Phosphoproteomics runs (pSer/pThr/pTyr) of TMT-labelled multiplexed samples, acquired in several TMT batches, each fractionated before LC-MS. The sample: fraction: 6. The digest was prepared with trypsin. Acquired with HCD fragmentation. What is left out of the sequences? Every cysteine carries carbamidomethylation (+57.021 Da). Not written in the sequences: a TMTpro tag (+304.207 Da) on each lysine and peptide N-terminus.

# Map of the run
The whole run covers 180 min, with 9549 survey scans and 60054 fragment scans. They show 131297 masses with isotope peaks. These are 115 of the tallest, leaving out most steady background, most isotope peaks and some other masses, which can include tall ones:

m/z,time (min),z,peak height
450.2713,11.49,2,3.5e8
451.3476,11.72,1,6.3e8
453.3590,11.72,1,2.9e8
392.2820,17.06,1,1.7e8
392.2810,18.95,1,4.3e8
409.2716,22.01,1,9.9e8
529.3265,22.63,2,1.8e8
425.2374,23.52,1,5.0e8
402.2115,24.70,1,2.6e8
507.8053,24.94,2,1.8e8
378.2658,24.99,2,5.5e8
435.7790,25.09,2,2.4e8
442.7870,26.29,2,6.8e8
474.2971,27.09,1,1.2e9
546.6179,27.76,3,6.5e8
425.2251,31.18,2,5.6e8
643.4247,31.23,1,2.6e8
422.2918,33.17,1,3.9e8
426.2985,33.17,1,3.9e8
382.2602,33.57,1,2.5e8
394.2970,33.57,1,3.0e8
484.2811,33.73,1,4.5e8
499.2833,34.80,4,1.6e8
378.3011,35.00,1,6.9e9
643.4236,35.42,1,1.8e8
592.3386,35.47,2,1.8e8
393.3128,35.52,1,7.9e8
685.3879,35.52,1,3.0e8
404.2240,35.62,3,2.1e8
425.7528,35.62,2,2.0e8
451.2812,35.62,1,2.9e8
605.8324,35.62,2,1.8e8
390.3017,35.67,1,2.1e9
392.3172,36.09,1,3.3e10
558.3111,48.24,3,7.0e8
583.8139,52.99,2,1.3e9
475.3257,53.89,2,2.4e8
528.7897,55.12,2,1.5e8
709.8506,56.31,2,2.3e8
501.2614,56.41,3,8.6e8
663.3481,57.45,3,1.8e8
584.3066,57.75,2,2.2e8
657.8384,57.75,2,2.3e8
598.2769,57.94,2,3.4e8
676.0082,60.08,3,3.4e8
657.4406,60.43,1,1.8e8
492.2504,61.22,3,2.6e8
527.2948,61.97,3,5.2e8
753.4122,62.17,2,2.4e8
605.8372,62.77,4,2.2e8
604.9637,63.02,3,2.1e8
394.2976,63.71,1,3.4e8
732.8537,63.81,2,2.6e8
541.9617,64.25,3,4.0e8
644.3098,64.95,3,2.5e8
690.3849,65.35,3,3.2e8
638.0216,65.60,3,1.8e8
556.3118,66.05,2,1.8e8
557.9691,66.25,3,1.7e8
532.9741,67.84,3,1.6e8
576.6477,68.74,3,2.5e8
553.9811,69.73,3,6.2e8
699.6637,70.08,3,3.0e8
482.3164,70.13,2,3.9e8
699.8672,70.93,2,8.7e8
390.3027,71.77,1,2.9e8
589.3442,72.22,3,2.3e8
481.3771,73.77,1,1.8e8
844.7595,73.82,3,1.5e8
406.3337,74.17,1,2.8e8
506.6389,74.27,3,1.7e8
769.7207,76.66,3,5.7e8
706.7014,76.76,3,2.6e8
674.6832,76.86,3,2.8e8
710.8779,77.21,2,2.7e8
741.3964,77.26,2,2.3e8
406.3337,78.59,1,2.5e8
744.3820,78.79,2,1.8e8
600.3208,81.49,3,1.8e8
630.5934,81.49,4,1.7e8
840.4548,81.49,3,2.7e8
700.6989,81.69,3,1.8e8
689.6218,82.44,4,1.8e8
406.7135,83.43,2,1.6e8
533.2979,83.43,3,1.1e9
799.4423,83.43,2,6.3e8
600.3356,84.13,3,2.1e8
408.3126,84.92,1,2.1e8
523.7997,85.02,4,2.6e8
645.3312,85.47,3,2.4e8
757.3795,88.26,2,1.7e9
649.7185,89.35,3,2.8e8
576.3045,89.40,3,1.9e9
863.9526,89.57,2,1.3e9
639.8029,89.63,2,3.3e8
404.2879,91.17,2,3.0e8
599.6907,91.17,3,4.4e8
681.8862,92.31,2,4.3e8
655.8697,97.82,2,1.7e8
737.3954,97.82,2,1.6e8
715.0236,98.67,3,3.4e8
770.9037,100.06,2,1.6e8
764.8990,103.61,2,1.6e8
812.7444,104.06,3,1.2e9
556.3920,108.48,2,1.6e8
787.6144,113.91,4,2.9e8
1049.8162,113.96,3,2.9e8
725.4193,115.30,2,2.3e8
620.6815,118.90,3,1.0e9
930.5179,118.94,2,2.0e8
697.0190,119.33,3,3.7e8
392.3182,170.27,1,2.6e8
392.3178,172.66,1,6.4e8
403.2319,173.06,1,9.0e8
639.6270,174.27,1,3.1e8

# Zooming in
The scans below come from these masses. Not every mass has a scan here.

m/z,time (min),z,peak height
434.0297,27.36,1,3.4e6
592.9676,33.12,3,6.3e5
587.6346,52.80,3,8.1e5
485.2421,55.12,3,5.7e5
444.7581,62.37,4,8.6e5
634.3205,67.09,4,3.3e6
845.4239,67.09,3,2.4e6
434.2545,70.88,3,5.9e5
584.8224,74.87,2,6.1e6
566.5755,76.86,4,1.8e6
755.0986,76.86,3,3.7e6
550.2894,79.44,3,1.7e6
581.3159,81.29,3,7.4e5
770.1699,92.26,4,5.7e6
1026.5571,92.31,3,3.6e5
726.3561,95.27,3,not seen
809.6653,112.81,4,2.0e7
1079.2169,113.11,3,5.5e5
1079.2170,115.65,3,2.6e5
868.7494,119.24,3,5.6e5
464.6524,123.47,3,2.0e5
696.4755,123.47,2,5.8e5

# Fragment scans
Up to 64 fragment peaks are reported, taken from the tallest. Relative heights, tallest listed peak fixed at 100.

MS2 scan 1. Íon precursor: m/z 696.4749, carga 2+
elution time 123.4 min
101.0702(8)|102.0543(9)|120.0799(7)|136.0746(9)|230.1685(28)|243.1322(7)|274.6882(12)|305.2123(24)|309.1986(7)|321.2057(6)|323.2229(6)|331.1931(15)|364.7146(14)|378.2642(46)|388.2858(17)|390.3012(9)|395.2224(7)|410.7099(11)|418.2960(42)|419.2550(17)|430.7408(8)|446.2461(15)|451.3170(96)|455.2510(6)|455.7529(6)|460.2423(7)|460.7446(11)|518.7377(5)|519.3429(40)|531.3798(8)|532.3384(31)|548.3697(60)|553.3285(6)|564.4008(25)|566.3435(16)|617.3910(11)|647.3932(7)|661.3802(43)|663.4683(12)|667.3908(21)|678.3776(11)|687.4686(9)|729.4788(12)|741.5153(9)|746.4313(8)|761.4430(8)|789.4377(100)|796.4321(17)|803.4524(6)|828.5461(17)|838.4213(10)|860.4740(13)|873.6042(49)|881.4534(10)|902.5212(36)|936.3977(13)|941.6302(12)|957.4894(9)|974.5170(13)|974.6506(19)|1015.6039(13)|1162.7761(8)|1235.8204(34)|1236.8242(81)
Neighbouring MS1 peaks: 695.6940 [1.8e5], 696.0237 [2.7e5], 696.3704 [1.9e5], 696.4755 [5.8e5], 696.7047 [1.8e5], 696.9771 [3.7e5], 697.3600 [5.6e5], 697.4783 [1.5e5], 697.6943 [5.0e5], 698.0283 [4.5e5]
ID: LTPLVLK (0.95)
Matched peaks:
- intact tag, 305.21
- a1, 390.30
- b1, 418.30
- y1, 451.32
- b2, 519.34
- y2, 564.40
- y3, 663.47
- precursor-H2O^2, 687.47
- b4, 729.48
- b5, 828.55
- y5, 873.60
- b6, 941.63
- y6, 974.65

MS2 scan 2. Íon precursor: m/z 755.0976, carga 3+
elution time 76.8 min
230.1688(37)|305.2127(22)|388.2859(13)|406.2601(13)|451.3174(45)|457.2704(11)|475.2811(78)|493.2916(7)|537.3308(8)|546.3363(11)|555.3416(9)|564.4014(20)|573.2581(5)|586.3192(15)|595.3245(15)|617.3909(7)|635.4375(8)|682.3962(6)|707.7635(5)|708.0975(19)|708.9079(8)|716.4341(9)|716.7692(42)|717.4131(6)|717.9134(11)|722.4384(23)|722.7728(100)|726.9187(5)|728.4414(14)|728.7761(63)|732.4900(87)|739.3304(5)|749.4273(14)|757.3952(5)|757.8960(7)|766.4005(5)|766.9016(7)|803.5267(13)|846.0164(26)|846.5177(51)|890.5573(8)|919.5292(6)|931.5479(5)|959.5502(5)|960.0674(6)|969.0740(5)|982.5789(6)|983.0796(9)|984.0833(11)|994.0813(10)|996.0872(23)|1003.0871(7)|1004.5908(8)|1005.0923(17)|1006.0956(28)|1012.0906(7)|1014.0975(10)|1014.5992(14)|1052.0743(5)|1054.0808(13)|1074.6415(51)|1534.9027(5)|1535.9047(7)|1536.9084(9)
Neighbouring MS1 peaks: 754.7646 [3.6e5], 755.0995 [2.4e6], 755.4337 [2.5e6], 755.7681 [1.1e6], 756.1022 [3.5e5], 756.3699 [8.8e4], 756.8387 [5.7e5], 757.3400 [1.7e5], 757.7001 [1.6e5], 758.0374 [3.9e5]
ID: TS(ph)PSKPSSAPALK (0.98)
Matched peaks:
- intact tag, 305.21
- b1, 406.26
- y1, 451.32
- b2-H3PO4, 475.28
- b5-H3PO4^2, 546.34
- y2, 564.40
- b2, 573.26
- b5-H2O^2, 586.32
- b5^2, 595.32
- internal-PSK, 617.39
- y3, 635.44
- b9-H3PO4^2, 717.41
- precursor-H3PO4^3, 722.44
- y4, 732.49
- b4-H2O, 739.33
- precursor-NH3^3, 749.43
- b9-H2O^2, 757.40
- b9-H2O^2 isotope, 757.90
- b9^2, 766.40
- b9^2 isotope, 766.90
- y5, 803.53
- y11^2, 846.02
- y11^2 isotope, 846.52
- y6, 890.56
- y8, 1074.64

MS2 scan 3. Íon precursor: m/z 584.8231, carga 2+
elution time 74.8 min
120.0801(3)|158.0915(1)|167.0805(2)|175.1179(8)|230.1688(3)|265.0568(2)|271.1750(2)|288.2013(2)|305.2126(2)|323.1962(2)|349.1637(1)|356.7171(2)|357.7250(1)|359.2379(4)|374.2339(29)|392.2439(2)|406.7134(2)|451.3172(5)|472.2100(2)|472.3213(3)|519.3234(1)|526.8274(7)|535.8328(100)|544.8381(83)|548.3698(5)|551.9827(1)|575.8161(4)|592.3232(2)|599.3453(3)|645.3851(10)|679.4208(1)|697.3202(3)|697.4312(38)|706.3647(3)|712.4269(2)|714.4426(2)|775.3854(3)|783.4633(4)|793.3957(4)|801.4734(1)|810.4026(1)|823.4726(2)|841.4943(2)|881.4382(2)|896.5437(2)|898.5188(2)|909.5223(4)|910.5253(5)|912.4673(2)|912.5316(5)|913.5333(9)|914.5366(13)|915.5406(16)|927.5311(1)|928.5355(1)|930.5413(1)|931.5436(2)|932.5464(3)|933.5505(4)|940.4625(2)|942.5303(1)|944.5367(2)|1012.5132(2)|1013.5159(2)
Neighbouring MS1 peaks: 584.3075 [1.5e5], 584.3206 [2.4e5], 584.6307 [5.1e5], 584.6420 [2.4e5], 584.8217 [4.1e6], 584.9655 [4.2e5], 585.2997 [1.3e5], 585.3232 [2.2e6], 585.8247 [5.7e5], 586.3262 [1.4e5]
ID: S(ph)PQLALR (0.99)
Matched peaks:
- y1-NH3, 158.09
- y1, 175.12
- y2-NH3, 271.18
- y2, 288.20
- intact tag, 305.21
- y3, 359.24
- b1, 472.21
- y4, 472.32
- precursor-H3PO4^2, 535.83
- precursor-H2O^2, 575.82
- b3-H3PO4, 599.35
- b3, 697.32
- y6, 697.43
- b4-H3PO4, 712.43
- b5-H3PO4, 783.46
- b4, 810.40
- b5, 881.44
- b6-H3PO4, 896.54

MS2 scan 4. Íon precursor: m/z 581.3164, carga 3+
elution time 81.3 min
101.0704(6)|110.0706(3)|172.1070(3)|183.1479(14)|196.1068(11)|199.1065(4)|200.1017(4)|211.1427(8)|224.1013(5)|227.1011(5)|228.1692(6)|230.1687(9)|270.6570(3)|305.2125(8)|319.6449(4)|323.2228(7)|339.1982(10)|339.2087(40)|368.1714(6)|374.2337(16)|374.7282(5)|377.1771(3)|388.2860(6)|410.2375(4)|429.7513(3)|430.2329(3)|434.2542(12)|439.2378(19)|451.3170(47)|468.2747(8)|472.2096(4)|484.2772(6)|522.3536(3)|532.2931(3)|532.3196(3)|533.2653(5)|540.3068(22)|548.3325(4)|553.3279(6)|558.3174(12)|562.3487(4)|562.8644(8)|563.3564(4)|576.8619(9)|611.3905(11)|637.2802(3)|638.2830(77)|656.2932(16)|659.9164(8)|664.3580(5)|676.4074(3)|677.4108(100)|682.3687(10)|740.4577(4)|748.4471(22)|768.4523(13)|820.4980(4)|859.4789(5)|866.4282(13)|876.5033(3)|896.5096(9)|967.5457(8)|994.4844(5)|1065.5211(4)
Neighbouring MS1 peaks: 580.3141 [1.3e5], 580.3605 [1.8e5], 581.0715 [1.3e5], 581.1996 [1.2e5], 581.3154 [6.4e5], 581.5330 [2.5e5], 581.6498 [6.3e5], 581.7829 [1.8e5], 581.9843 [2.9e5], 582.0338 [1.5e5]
ID: S(ph)PSPLQAPEK (0.99)
Matched peaks:
- immonium Q, 101.07
- internal-QA-CO, 172.11
- internal-PL-CO, 183.15
- internal-PE-CO, 199.11
- internal-QA, 200.10
- internal-PL, 211.14
- internal-PE, 227.10
- intact tag, 305.21
- internal-PLQ, 339.20
- y3^2, 339.21
- y4^2, 374.73
- internal-PLQA, 410.24
- y5-H2O^2, 429.75
- y1, 451.32
- b1, 472.21
- b3-H3PO4, 558.32
- y2-H2O, 562.35
- b3-H2O, 638.28
- b3, 656.29
- y3, 677.41
- y4, 748.45
- b5-H3PO4, 768.45
- y5-NH3, 859.48
- b5, 866.43
- y5, 876.50
- b6-H3PO4, 896.51
- b7-H3PO4, 967.55
- b6, 994.48
- b7, 1065.52

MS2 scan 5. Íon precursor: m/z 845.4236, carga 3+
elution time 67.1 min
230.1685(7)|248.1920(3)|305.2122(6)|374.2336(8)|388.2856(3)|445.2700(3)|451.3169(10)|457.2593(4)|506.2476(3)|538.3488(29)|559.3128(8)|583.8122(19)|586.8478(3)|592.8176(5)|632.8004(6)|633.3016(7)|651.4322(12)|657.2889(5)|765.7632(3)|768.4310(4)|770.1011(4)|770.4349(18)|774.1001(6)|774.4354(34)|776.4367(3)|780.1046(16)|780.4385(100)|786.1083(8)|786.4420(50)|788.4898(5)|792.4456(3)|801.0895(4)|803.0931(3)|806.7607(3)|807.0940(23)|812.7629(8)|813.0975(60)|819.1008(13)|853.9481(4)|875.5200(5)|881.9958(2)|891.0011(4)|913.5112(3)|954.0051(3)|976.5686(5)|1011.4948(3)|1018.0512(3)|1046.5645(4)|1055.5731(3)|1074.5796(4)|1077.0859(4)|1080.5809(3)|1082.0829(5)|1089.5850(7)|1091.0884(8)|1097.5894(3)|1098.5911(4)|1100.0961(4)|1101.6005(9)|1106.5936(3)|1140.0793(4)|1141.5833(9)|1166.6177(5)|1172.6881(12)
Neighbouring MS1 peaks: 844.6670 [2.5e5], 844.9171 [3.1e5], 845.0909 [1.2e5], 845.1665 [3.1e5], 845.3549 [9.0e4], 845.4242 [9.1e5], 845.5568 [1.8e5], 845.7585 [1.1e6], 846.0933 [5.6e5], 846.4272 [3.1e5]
ID: S(ph)ANPTRPSS(ph)PVTSHISK (0.95)
Matched peaks:
- intact tag, 305.21
- b2-H3PO4, 445.27
- y1, 451.32
- b6-H3PO4^2, 457.26
- b6^2, 506.25
- y2, 538.35
- b3-H3PO4, 559.31
- y8^2, 586.85
- b9-H3PO4^2, 632.80
- b9-H3PO4^2 isotope, 633.30
- y3, 651.43
- b3, 657.29
- y4, 788.49
- precursor-H3PO4^3, 812.76
- y5, 875.52
- b6-H3PO4, 913.51
- y6, 976.57
- b6, 1011.49
- b8-H3PO4, 1097.59
- y8, 1172.69

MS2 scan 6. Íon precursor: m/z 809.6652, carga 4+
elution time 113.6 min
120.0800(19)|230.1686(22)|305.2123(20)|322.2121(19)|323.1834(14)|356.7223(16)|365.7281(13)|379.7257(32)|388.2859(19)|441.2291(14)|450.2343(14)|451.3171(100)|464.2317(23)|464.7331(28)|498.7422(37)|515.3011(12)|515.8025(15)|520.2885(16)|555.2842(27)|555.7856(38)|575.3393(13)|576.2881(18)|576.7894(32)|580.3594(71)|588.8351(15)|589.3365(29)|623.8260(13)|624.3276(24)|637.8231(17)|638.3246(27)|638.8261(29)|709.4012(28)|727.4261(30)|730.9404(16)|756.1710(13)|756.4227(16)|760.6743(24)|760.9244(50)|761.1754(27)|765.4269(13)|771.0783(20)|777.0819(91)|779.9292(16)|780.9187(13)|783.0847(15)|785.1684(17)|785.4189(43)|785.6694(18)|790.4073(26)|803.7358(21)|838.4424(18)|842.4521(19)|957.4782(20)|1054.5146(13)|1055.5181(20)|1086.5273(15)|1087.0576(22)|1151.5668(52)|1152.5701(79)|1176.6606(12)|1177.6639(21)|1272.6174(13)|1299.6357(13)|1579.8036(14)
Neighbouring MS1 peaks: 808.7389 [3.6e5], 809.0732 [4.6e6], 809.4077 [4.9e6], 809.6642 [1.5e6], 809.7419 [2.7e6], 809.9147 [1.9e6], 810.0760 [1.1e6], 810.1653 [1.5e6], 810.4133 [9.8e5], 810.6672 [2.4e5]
ID: RLS(ph)SAS(ph)TGKPPLSVEDDFEK (0.50); or RLS(ph)SAST(ph)GKPPLSVEDDFEK (0.30); or RLS(ph)S(ph)ASTGKPPLSVEDDFEK (0.10); or RLSS(ph)AS(ph)TGKPPLSVEDDFEK (0.05)
Matched peaks (first sequence):
- immonium F, 120.08
- intact tag, 305.21
- b3-H3PO4^2, 322.21
- b4-H3PO4^2, 365.73
- b5-H2O^2, 441.23
- b5^2, 450.23
- y1, 451.32
- y2, 580.36
- y3, 727.43
- b9-H3PO4^2, 779.93
- precursor-H3PO4^4, 785.17
- precursor-H3PO4^4 isotope, 785.42
- precursor-H3PO4^4 2nd isotope, 785.67
- y11^2, 790.41
- y4, 842.45
- y5, 957.48
- y6, 1086.53
- y8, 1272.62
- y11, 1579.80

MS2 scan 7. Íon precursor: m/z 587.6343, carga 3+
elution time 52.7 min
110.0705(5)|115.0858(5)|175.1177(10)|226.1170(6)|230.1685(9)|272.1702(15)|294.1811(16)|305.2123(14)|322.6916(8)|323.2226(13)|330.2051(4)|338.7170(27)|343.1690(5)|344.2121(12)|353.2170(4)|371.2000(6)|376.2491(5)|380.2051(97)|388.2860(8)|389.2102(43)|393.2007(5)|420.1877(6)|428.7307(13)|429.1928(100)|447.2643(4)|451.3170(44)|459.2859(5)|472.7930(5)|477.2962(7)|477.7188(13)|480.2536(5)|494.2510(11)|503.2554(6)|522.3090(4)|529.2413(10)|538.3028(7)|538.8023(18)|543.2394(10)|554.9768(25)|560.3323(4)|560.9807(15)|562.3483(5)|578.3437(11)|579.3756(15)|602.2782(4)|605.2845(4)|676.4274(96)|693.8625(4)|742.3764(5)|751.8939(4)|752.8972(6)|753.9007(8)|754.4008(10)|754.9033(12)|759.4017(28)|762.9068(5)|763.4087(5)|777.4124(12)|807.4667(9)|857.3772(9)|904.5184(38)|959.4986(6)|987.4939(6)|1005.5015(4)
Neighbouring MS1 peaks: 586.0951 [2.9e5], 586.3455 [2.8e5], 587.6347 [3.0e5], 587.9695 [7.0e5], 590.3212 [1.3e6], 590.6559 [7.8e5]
ID: RGS(ph)GDPMPQK (0.98)
Matched peaks:
- internal-PQ, 226.12
- b3-H3PO4^2, 294.18
- intact tag, 305.21
- b4-H3PO4^2, 322.69
- y3-NH3^2, 330.21
- y3^2, 338.72
- b3^2, 343.17
- b5-H3PO4^2, 380.21
- b5-H2O^2, 420.19
- b6-H3PO4^2, 428.73
- b5^2, 429.19
- y1, 451.32
- b6^2, 477.72
- b7-H3PO4^2, 494.25
- b7^2, 543.24
- precursor-H3PO4^3, 554.98
- y2-NH3, 562.35
- y2, 579.38
- y3, 676.43
- b5-H3PO4, 759.40
- y4, 807.47
- b5, 857.38
- y5, 904.52
- b7-H3PO4, 987.49

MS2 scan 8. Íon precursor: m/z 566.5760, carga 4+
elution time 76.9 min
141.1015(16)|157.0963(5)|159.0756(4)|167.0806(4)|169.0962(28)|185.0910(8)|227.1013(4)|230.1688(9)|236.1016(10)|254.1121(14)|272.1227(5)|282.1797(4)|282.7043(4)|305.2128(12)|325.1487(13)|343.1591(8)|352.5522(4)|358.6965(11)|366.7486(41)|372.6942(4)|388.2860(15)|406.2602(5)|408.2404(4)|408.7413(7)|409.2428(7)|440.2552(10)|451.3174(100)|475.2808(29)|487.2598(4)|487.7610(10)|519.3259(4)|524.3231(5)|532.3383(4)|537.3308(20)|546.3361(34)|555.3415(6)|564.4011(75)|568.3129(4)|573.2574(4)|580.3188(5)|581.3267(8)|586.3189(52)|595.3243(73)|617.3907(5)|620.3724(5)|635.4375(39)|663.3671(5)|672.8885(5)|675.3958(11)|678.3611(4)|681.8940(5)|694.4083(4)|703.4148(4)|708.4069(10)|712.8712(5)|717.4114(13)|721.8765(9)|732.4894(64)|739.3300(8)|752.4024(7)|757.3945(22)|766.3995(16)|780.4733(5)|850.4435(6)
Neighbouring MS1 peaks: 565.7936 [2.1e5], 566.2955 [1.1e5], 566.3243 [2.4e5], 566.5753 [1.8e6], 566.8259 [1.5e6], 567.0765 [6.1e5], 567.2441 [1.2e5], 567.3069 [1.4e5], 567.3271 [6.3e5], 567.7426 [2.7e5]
The same neutral mass as scan 2, in a different charge state and at about the same time. Recurring here: scan 2's b1, b2, b5^2, b9^2, y1, y2, y3 and y4.
ID: TS(ph)PSKPSSAPALK (0.98)
Matched peaks:
- internal-AP-CO, 141.10
- internal-PS-CO, 157.10
- internal-SA, 159.08
- internal-PS-H2O, 167.08
- internal-AP, 169.10
- internal-PS, 185.09
- internal-PSS-H2O, 254.11
- internal-PSS, 272.12
- internal-PAL, 282.18
- y2^2, 282.70
- intact tag, 305.21
- internal-PSSA, 343.16
- y4^2, 366.75
- b1, 406.26
- y1, 451.32
- b2-H3PO4, 475.28
- b5-H3PO4^2, 546.34
- y2, 564.40
- b2, 573.26
- b5-H2O^2, 586.32
- b5^2, 595.32
- internal-PSK, 617.39
- y3, 635.44
- b7-H2O^2, 678.36
- b8-H3PO4^2, 681.89
- b9-H3PO4^2, 717.41
- b8-H2O^2, 721.88
- y4, 732.49
- b4-H2O, 739.33
- b9-H2O^2, 757.39
- b9^2, 766.40
- b11^2, 850.44

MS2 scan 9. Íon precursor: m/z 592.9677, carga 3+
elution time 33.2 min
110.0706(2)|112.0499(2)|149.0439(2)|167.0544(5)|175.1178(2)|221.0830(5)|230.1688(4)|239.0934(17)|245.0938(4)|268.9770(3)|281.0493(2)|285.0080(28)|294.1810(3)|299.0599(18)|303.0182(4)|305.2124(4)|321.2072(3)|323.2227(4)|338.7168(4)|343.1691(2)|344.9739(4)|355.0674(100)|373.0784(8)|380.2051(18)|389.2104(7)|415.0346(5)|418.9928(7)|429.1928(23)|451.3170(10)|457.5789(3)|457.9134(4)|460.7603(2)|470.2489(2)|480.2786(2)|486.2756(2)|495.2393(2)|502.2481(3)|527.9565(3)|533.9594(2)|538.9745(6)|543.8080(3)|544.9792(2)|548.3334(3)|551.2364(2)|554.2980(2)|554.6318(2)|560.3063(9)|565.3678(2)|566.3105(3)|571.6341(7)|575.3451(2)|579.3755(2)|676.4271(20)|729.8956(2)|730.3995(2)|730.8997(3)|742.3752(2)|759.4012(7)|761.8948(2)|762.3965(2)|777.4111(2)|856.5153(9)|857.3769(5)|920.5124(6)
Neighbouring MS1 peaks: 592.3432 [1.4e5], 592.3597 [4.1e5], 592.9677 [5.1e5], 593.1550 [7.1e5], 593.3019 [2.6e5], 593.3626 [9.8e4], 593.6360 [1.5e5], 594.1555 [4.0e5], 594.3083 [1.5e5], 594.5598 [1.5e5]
Compared with scan 7, this peptide measures about 16.00 Da heavier. The peaks in common include scan 7's b3^2, b5, b5^2, y1, y2, y3 and y3^2. Moved by the same mass, divided by the ion's charge: scan 7's b7^2 to 551.24, y5 to 920.51.
ID: RGS(ph)GDPM(ox)PQK (0.98)
Matched peaks:
- b3-H3PO4^2, 294.18
- intact tag, 305.21
- y3^2, 338.72
- b3^2, 343.17
- b5-H3PO4^2, 380.21
- b5^2, 429.19
- y1, 451.32
- y5^2, 460.76
- b7-H3PO4^2, 502.25
- b7^2, 551.24
- precursor-H3PO4^3, 560.31
- precursor-CH4SO^3, 571.63
- y2, 579.38
- y3, 676.43
- b5-H3PO4, 759.40
- y5-CH4SO, 856.52
- b5, 857.38
- y5, 920.51

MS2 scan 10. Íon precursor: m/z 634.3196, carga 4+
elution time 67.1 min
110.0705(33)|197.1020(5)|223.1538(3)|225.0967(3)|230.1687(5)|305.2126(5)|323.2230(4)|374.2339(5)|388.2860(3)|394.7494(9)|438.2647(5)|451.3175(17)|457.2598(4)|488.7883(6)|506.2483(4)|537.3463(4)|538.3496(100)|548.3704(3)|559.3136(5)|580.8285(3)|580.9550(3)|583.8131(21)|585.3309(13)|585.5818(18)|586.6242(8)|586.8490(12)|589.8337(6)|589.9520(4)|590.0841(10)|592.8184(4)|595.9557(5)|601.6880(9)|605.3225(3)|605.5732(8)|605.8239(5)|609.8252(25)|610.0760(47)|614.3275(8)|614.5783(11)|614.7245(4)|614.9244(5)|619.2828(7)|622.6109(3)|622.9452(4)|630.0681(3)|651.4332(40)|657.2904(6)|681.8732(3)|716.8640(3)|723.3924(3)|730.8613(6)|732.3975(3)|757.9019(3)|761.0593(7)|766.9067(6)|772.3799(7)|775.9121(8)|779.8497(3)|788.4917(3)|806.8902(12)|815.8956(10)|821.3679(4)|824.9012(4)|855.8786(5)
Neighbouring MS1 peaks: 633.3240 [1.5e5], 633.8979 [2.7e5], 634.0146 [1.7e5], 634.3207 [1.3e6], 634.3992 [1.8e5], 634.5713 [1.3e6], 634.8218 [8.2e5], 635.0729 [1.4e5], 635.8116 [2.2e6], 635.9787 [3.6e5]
Same neutral mass as scan 5, at another charge and at about the same time. Shared peaks include that scan's b3, b6^2, y1, y2, y3, y4 and y8^2.
ID: S(ph)ANPTRPSS(ph)PVTSHISK (0.85); or S(ph)ANPTRPS(ph)SPVTSHISK (0.15)
Matched peaks (first sequence):
- immonium H, 110.07
- internal-SH-CO, 197.10
- internal-SH, 225.10
- intact tag, 305.21
- y4^2, 394.75
- y5^2, 438.26
- y1, 451.32
- b6-H3PO4^2, 457.26
- y6^2, 488.79
- b6^2, 506.25
- y2, 538.35
- b3-H3PO4, 559.31
- y8^2, 586.85
- precursor-H3PO4^4, 609.83
- precursor-H3PO4^4 isotope, 610.08
- precursor-NH3^4, 630.07
- y3, 651.43
- b3, 657.29
- b11-H3PO4^2, 730.86
- b11^2, 779.85
- y4, 788.49
- b12-H2O^2, 821.37
- b13-H3PO4^2, 824.90

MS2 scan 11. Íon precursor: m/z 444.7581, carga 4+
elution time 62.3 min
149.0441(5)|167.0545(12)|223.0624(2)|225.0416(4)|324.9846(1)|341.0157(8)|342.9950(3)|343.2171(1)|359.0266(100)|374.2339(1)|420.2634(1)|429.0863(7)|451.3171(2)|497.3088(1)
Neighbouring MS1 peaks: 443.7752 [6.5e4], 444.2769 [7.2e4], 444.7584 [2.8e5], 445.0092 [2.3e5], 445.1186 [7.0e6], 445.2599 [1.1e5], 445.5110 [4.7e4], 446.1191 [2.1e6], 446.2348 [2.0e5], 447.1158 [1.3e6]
ID: no peptide assigned

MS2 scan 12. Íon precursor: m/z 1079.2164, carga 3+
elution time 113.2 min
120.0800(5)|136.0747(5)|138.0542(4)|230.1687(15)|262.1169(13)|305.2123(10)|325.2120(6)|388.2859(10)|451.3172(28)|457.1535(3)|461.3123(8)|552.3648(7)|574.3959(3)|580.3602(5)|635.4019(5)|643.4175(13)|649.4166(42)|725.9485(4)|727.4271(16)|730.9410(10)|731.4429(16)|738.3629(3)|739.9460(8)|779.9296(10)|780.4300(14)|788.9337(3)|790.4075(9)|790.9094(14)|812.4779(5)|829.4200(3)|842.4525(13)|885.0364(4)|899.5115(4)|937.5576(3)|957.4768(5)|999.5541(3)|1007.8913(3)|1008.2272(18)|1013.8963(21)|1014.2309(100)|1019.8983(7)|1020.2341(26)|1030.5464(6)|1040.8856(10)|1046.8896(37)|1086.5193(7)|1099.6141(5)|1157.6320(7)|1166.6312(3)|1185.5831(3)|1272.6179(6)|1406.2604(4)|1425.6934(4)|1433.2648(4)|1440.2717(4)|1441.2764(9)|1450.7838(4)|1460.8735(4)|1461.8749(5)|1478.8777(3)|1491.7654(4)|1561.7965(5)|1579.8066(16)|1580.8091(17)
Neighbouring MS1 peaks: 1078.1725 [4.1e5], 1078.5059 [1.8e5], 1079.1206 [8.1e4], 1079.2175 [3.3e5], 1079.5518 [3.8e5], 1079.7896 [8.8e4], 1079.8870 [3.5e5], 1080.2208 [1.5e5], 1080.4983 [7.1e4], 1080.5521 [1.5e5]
ID: RLS(ph)S(ph)ASTGKPPLSVEDDFEK (0.25); or RLS(ph)SAS(ph)TGKPPLSVEDDFEK (0.25); or RLS(ph)SAST(ph)GKPPLSVEDDFEK (0.15); or RLSS(ph)AS(ph)TGKPPLSVEDDFEK (0.10)
Matched peaks (first sequence):
- immonium F, 120.08
- intact tag, 305.21
- y1, 451.32
- b1, 461.31
- b2, 574.40
- y2, 580.36
- b3-H3PO4, 643.42
- y3, 727.43
- b9-H3PO4^2, 779.93
- b9-H3PO4^2 isotope, 780.43
- y11^2, 790.41
- y11^2 isotope, 790.91
- y4, 842.45
- y5, 957.48
- y6, 1086.52
- y7, 1185.58
- y8, 1272.62
- y11-H2O, 1561.80
- y11, 1579.81
- y11 isotope, 1580.81

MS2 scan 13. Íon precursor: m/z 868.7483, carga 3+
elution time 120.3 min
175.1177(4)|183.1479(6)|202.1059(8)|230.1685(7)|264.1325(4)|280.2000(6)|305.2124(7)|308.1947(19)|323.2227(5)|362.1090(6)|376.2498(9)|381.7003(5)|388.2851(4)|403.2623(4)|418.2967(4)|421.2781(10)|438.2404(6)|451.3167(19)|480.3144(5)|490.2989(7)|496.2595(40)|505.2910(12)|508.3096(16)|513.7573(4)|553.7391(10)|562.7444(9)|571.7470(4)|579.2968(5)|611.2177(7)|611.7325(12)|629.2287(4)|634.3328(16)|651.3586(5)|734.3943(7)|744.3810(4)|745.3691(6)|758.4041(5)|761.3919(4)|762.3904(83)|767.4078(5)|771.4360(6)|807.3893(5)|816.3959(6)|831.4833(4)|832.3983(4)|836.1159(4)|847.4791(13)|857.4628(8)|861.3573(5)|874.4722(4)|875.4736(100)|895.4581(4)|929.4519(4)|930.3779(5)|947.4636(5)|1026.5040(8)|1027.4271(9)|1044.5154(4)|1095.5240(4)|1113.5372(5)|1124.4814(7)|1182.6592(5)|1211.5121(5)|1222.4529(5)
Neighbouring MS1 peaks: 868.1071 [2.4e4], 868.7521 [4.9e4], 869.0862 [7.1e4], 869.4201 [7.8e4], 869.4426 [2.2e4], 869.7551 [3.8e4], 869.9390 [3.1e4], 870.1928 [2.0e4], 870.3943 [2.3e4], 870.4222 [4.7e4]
ID: AEEQLPPLLSPPS(ph)PST(ph)PHSR (0.90)
Matched peaks:
- y1, 175.12
- intact tag, 305.21
- internal-LPP, 308.19
- internal-PPS(ph), 362.11
- b1, 376.25
- internal-LPPL, 421.28
- y4, 496.26
- b2, 505.29
- internal-PPLLS, 508.31
- y10-H3PO4^2, 562.74
- y5-H3PO4, 579.30
- y10^2, 611.73
- b3, 634.33
- a4, 734.39
- b4-H2O, 744.38
- b4-NH3, 745.37
- b4, 762.39
- y15-H3PO4^2, 816.40
- a5, 847.48
- b5-H2O, 857.46
- y7, 861.36
- b5, 875.47
- y8-H3PO4, 930.38
- y9-H3PO4, 1027.43
- y10-H3PO4, 1124.48
- b8, 1182.66
- y11-H3PO4, 1211.51
- y10, 1222.45

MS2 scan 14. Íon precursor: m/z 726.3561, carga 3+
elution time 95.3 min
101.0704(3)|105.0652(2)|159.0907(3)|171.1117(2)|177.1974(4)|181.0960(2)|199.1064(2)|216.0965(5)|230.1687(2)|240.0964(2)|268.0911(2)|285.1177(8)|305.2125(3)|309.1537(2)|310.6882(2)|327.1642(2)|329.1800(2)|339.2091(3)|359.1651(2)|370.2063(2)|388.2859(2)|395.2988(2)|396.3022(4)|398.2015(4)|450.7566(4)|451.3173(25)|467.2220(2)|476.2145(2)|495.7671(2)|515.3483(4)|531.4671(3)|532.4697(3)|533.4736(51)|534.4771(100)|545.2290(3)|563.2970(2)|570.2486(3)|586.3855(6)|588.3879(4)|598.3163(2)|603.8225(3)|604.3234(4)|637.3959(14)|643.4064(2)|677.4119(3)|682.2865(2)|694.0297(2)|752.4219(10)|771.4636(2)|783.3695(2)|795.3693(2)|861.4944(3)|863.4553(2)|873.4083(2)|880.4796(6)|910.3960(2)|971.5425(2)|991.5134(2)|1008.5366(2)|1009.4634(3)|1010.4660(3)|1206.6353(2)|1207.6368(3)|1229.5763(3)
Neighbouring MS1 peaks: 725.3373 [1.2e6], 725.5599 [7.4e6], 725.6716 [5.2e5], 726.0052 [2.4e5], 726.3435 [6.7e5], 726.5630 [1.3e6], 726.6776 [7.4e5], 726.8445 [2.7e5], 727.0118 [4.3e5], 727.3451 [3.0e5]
ID: PLAGQEAVVDLHADDS(ph)R (0.90)
Matched peaks:
- immonium Q, 101.07
- intact tag, 305.21
- y3-H3PO4, 359.17
- b2, 515.35
- y5-H3PO4, 545.23
- b3, 586.39
- b4, 643.41
- y6-H3PO4, 682.29
- b5, 771.46
- y7-H3PO4, 795.37
- y8-H3PO4, 910.40
- b7, 971.54
- y9-H3PO4, 1009.46
- y9-H3PO4 isotope, 1010.47

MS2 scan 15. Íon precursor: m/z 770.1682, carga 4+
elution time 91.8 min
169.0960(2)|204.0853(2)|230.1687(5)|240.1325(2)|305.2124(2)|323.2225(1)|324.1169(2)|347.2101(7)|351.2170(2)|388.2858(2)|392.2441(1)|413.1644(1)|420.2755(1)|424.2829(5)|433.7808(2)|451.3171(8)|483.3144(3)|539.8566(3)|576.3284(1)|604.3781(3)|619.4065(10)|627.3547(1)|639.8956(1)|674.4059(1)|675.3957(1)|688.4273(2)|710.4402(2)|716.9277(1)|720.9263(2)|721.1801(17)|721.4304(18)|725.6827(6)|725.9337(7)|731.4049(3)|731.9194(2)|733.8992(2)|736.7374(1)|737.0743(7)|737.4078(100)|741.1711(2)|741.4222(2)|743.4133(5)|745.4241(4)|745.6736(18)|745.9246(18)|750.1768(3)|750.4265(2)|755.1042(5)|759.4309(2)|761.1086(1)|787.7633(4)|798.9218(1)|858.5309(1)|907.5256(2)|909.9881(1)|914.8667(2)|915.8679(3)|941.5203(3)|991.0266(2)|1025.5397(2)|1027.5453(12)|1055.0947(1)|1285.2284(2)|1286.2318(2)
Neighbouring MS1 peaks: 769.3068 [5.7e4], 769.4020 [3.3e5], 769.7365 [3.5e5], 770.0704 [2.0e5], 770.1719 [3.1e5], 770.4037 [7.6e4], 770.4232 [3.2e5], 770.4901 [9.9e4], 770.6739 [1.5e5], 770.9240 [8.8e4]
ID: KEVIEAS(ph)DKEGLS(ph)PAK (0.98)
Matched peaks:
- intact tag, 305.21
- b2^2, 433.78
- y1, 451.32
- b3^2, 483.31
- b4^2, 539.86
- b5^2, 604.38
- y3, 619.41
- b6^2, 639.90
- b7-H3PO4^2, 674.41
- y4-H3PO4, 688.43
- y8-H3PO4^2, 710.44
- b8-H3PO4^2, 731.92
- precursor-H3PO4^4, 745.67
- precursor-H3PO4^4 isotope, 745.92
- y8-H2O^2, 750.43
- y8^2, 759.43
- y6-H3PO4, 858.53

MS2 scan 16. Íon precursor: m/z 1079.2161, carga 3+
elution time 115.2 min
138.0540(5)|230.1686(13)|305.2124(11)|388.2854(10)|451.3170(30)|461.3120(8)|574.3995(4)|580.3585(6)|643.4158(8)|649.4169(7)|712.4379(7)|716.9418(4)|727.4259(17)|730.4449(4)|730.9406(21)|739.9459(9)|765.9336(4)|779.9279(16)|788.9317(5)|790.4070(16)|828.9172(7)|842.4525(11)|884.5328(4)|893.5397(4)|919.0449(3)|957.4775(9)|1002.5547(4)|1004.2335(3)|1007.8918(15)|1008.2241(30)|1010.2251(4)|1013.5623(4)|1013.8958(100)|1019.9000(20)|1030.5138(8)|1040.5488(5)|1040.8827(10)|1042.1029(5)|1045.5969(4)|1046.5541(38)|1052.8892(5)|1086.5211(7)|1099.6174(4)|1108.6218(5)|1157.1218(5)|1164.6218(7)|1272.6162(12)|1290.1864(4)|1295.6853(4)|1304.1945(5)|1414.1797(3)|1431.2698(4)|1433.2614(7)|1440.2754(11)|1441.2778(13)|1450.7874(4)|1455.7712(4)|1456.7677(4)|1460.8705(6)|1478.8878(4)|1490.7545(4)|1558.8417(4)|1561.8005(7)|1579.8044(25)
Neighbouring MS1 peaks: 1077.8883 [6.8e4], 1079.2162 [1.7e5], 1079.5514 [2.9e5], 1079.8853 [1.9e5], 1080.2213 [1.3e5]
ID: RLS(ph)SAS(ph)TGKPPLSVEDDFEK (0.30); or RLS(ph)S(ph)ASTGKPPLSVEDDFEK (0.15); or RLS(ph)SAST(ph)GKPPLSVEDDFEK (0.15); or RLSS(ph)AS(ph)TGKPPLSVEDDFEK (0.15)
Matched peaks (first sequence):
- intact tag, 305.21
- y1, 451.32
- b1, 461.31
- b2, 574.40
- y2, 580.36
- b3-H3PO4, 643.42
- y3, 727.43
- b4-H3PO4, 730.44
- b9-H3PO4^2, 779.93
- y11^2, 790.41
- b9^2, 828.92
- y4, 842.45
- y5, 957.48
- precursor-H3PO4^3, 1046.55
- y6, 1086.52
- y8, 1272.62
- b9-H3PO4, 1558.84
- y11-H2O, 1561.80
- y11, 1579.80

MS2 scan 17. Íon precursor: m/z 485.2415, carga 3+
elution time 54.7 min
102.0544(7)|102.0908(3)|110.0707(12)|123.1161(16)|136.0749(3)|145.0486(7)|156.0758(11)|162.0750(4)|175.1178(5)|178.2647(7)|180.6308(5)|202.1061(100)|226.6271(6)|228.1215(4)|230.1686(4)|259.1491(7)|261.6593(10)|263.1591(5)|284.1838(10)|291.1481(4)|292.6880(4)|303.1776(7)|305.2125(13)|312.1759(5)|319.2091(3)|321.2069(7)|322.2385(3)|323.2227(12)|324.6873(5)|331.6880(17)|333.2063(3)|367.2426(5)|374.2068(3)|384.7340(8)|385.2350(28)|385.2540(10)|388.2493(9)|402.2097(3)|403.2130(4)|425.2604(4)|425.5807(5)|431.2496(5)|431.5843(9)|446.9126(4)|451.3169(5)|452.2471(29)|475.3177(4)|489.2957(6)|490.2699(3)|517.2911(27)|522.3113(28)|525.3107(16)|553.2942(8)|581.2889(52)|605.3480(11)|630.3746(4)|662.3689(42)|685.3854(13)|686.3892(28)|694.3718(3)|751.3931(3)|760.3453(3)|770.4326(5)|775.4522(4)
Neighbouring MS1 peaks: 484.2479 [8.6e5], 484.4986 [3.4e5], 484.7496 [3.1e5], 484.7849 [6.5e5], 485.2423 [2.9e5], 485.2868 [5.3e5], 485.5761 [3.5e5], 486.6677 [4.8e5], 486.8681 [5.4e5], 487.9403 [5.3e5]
ID: M(ox)ELGT(ph)PLRH (0.99)
Matched peaks:
- immonium E, 102.05
- immonium H, 110.07
- y1, 156.08
- y4^2, 261.66
- y5-H3PO4^2, 303.18
- intact tag, 305.21
- y2, 312.18
- y6-H3PO4^2, 331.69
- internal-PLR, 367.24
- y3, 425.26
- b1, 452.25
- b2-CH4SO, 517.29
- y4, 522.31
- a2, 553.29
- b2, 581.29
- y5-H3PO4, 605.35
- b3-CH4SO, 630.37
- y6-H3PO4, 662.37
- b3, 694.37
- b4, 751.39
- y6, 760.35
- y7-H3PO4, 775.45

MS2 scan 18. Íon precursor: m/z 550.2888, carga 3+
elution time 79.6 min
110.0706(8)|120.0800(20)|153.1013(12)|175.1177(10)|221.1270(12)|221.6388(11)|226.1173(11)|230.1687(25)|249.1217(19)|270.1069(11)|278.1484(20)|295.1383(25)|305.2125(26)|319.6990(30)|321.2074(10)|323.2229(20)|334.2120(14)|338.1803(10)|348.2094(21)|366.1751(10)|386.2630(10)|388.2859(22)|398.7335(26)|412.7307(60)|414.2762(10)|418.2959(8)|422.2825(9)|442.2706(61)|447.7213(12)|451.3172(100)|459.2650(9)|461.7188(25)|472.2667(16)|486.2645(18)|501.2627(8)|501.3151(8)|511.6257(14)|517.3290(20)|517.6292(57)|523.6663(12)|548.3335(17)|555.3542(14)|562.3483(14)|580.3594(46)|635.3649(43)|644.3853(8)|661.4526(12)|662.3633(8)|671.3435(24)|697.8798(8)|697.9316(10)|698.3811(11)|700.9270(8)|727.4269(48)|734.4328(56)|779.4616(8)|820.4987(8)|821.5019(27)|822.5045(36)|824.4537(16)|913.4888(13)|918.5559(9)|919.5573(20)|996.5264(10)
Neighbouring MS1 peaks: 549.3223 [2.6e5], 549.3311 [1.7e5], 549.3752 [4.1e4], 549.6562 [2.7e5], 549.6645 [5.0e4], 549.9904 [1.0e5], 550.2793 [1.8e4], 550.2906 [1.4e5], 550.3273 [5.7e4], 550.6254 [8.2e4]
ID: HLT(ph)GEFEK (0.99)
Matched peaks:
- immonium H, 110.07
- immonium F, 120.08
- b1^2, 221.64
- intact tag, 305.21
- b3-H3PO4^2, 319.70
- b4-H3PO4^2, 348.21
- b5-H3PO4^2, 412.73
- a1, 414.28
- b1, 442.27
- y1, 451.32
- b5^2, 461.72
- b6-H3PO4^2, 486.26
- precursor-H3PO4^3, 517.63
- b2, 555.35
- y2-H2O, 562.35
- y2, 580.36
- y3, 727.43
- b5-H3PO4, 824.45
- y5, 913.49
- y6-H3PO4, 996.53

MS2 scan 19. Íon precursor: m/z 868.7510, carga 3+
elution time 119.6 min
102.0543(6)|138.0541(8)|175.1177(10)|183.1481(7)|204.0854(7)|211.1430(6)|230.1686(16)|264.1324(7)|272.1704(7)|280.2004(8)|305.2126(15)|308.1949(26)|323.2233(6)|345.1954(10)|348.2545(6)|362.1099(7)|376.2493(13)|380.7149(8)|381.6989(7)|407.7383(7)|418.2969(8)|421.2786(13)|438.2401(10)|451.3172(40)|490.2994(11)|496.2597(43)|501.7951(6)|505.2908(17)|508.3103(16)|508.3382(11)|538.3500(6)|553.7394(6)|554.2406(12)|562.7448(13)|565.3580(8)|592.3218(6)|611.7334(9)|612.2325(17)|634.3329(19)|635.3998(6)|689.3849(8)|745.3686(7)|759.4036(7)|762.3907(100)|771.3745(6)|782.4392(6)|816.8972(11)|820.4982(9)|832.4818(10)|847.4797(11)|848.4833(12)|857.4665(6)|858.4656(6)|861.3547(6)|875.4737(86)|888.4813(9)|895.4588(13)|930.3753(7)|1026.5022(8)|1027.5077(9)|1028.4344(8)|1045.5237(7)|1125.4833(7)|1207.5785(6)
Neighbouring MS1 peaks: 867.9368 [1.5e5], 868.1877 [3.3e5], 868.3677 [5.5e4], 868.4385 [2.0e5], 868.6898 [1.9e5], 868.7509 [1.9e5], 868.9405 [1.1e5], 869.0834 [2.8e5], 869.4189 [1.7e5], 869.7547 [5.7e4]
Same precursor as scan 13. Shared peaks include that scan's b2, b3, b4, b5, y1, y4, y7 and y10^2.
ID: AEEQLPPLLSPPS(ph)PST(ph)PHSR (0.65); or AEEQLPPLLSPPS(ph)PS(ph)TPHSR (0.25)
Matched peaks (first sequence):
- immonium E, 102.05
- y1, 175.12
- internal-LP-CO, 183.15
- internal-LP, 211.14
- intact tag, 305.21
- internal-LPP, 308.19
- a1, 348.25
- internal-PPS(ph), 362.11
- b1, 376.25
- internal-LPPL, 421.28
- y4, 496.26
- b2, 505.29
- internal-PPLLS, 508.31
- y10-H3PO4^2, 562.74
- y10^2, 611.73
- b3, 634.33
- b4-NH3, 745.37
- b4, 762.39
- a5, 847.48
- b5-H2O, 857.47
- b5-H2O isotope, 858.47
- y7, 861.35
- b5, 875.47
- y8-H3PO4, 930.38

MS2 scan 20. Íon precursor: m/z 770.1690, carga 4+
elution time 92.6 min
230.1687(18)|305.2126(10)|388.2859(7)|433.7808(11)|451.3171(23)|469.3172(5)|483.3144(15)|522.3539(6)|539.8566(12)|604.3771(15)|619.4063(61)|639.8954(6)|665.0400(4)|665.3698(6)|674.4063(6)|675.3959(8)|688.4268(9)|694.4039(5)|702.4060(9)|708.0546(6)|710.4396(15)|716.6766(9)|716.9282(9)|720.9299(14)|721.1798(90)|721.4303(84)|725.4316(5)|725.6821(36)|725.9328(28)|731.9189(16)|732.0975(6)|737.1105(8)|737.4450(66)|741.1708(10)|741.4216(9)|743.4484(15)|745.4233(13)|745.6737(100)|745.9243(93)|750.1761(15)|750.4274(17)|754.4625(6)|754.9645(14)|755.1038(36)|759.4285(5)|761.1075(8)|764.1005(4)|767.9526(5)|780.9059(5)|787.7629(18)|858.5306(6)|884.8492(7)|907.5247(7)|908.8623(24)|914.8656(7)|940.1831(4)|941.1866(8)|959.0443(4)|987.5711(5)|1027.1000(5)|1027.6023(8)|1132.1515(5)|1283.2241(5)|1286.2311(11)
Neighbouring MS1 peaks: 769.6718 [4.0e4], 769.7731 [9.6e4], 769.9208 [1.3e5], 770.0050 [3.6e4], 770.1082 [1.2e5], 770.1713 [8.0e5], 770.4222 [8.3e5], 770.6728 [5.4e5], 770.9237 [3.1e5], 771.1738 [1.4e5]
Same precursor as scan 15. Recurring here: scan 15's b2^2, b3^2, b4^2, b5^2, b6^2, y1, y3 and y8^2.
ID: KEVIEAS(ph)DKEGLS(ph)PAK (0.99)
Matched peaks:
- intact tag, 305.21
- b2^2, 433.78
- y1, 451.32
- b3^2, 483.31
- y2, 522.35
- b4^2, 539.86
- b5^2, 604.38
- y3, 619.41
- b6^2, 639.90
- b9^3, 665.04
- b9^3 isotope, 665.37
- b7-H3PO4^2, 674.41
- y4-H3PO4, 688.43
- b10^3, 708.05
- y8-H3PO4^2, 710.44
- b8-H3PO4^2, 731.92
- precursor-H3PO4^4, 745.67
- precursor-H3PO4^4 isotope, 745.92
- y8-H2O^2, 750.43
- y8^2, 759.43
- y9-H3PO4^2, 767.95
- b8^2, 780.91
- y6-H3PO4, 858.53
- y7-H3PO4, 987.57

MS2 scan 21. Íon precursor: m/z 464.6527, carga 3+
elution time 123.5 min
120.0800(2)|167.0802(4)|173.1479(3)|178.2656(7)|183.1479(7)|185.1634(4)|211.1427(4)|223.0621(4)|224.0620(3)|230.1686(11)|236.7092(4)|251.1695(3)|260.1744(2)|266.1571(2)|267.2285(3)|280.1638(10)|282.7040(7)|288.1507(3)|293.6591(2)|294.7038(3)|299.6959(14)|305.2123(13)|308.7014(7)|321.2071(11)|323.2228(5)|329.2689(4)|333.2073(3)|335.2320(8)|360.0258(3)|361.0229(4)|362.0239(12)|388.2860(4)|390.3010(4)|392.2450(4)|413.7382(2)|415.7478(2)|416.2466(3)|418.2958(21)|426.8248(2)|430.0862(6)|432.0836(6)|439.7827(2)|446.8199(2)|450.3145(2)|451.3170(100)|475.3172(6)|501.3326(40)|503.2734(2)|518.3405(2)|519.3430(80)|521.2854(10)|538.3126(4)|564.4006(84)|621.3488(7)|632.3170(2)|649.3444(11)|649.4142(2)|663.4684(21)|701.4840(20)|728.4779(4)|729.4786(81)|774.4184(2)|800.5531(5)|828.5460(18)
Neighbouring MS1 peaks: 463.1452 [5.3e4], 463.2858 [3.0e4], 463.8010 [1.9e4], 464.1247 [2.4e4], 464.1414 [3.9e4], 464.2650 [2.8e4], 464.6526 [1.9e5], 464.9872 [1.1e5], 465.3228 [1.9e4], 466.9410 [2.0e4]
Same neutral mass as scan 1, at another charge and at about the same time. Shared peaks include that scan's b1, b2, b4, b5, y1, y2 and y3.
ID: LTPLVLK (0.95)
Matched peaks:
- internal-PL-CO, 183.15
- internal-PL, 211.14
- y2^2, 282.70
- intact tag, 305.21
- a1, 390.30
- b1, 418.30
- y1, 451.32
- b2-H2O, 501.33
- b2, 519.34
- y2, 564.40
- y3, 663.47
- a4, 701.48
- b4, 729.48
- a5, 800.55
- b5, 828.55

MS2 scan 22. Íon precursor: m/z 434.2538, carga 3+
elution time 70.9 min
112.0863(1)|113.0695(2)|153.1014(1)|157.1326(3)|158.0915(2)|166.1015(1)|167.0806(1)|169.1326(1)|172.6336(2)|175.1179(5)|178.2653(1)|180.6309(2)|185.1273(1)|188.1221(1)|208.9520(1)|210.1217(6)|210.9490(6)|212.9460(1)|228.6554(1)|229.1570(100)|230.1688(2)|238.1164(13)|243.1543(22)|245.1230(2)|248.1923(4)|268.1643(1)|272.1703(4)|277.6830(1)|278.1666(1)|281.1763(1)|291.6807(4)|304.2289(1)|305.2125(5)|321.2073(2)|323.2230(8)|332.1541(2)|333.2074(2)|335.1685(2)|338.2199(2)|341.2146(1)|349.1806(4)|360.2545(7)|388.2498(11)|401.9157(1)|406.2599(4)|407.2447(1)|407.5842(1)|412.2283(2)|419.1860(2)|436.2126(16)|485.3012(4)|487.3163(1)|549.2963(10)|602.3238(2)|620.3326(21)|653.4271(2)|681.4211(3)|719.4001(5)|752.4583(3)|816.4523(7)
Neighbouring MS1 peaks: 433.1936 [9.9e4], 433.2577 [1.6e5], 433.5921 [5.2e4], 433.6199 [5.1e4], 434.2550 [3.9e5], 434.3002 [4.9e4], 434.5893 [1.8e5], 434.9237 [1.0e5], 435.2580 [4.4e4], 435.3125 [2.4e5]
ID: T(-h2o)PPVALSSSR (0.65)
Matched peaks:
- immonium R-NH3, 112.09
- y1-NH3, 158.09
- y1, 175.12
- y2-NH3, 245.12
- internal-PVA, 268.16
- intact tag, 305.21
- y3-NH3, 332.15
- y3, 349.18
- a1, 360.25
- b1, 388.25
- y4-NH3, 419.19
- y4, 436.21
- b2, 485.30
- y5, 549.30
- y6-H2O, 602.32
- y6, 620.33
- a4, 653.43
- b4, 681.42
- y7, 719.40
- b5, 752.46
- y8, 816.45

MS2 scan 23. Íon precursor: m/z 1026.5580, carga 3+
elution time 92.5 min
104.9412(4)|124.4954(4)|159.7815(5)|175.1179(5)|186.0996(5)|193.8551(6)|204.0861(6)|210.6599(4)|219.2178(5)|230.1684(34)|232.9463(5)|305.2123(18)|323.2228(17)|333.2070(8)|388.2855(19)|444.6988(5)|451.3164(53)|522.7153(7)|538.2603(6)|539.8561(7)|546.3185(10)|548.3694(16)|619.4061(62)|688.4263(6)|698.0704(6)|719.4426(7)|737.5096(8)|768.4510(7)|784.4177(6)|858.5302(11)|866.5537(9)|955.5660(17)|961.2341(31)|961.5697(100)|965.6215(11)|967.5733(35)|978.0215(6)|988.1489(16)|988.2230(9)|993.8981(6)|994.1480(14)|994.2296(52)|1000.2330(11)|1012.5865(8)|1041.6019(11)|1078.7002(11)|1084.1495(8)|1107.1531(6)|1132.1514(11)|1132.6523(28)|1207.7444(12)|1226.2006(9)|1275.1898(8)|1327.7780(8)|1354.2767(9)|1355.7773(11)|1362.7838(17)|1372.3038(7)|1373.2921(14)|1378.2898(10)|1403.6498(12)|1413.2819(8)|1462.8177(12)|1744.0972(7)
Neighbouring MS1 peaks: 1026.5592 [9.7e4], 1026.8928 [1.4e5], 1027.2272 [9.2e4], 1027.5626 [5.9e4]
The same neutral mass as scan 20, at another charge and at about the same time. Shared peaks include that scan's b4^2, y1 and y3.
ID: KEVIEAS(ph)DKEGLS(ph)PAK (0.95)
Matched peaks:
- intact tag, 305.21
- y1, 451.32
- b4^2, 539.86
- y3, 619.41
- y4-H3PO4, 688.43
- b1, 737.51
- y6-H3PO4, 858.53
- b2, 866.55
- b3, 965.62
- precursor-H3PO4^3, 993.90
- b10-H3PO4^2, 1012.59
- b4, 1078.70
- b5, 1207.74
- b8-H3PO4, 1462.82

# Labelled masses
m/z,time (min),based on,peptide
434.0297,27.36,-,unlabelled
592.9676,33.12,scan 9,RGS(ph)GDPM(ox)PQK
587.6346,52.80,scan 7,RGS(ph)GDPMPQK
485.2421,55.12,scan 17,M(ox)ELGT(ph)PLRH
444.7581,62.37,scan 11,unlabelled
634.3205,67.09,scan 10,S(ph)ANPTRPSS(ph)PVTSHISK (site uncertain)
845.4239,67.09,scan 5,S(ph)ANPTRPSS(ph)PVTSHISK
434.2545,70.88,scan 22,T(-h2o)PPVALSSSR (uncertain)
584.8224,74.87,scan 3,S(ph)PQLALR
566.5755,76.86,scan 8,TS(ph)PSKPSSAPALK
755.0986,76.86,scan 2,TS(ph)PSKPSSAPALK
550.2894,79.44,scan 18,HLT(ph)GEFEK
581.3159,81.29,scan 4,S(ph)PSPLQAPEK
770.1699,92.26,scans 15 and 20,KEVIEAS(ph)DKEGLS(ph)PAK
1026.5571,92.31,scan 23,KEVIEAS(ph)DKEGLS(ph)PAK
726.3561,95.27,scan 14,PLAGQEAVVDLHADDS(ph)R
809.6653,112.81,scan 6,RLS(ph)SAS(ph)TGKPPLSVEDDFEK (site uncertain)
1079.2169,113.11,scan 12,RLS(ph)S(ph)ASTGKPPLSVEDDFEK (only a guess)
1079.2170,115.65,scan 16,RLS(ph)SAS(ph)TGKPPLSVEDDFEK (only a guess)
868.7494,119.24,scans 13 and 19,AEEQLPPLLSPPS(ph)PST(ph)PHSR
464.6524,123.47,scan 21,LTPLVLK
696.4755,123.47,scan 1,LTPLVLK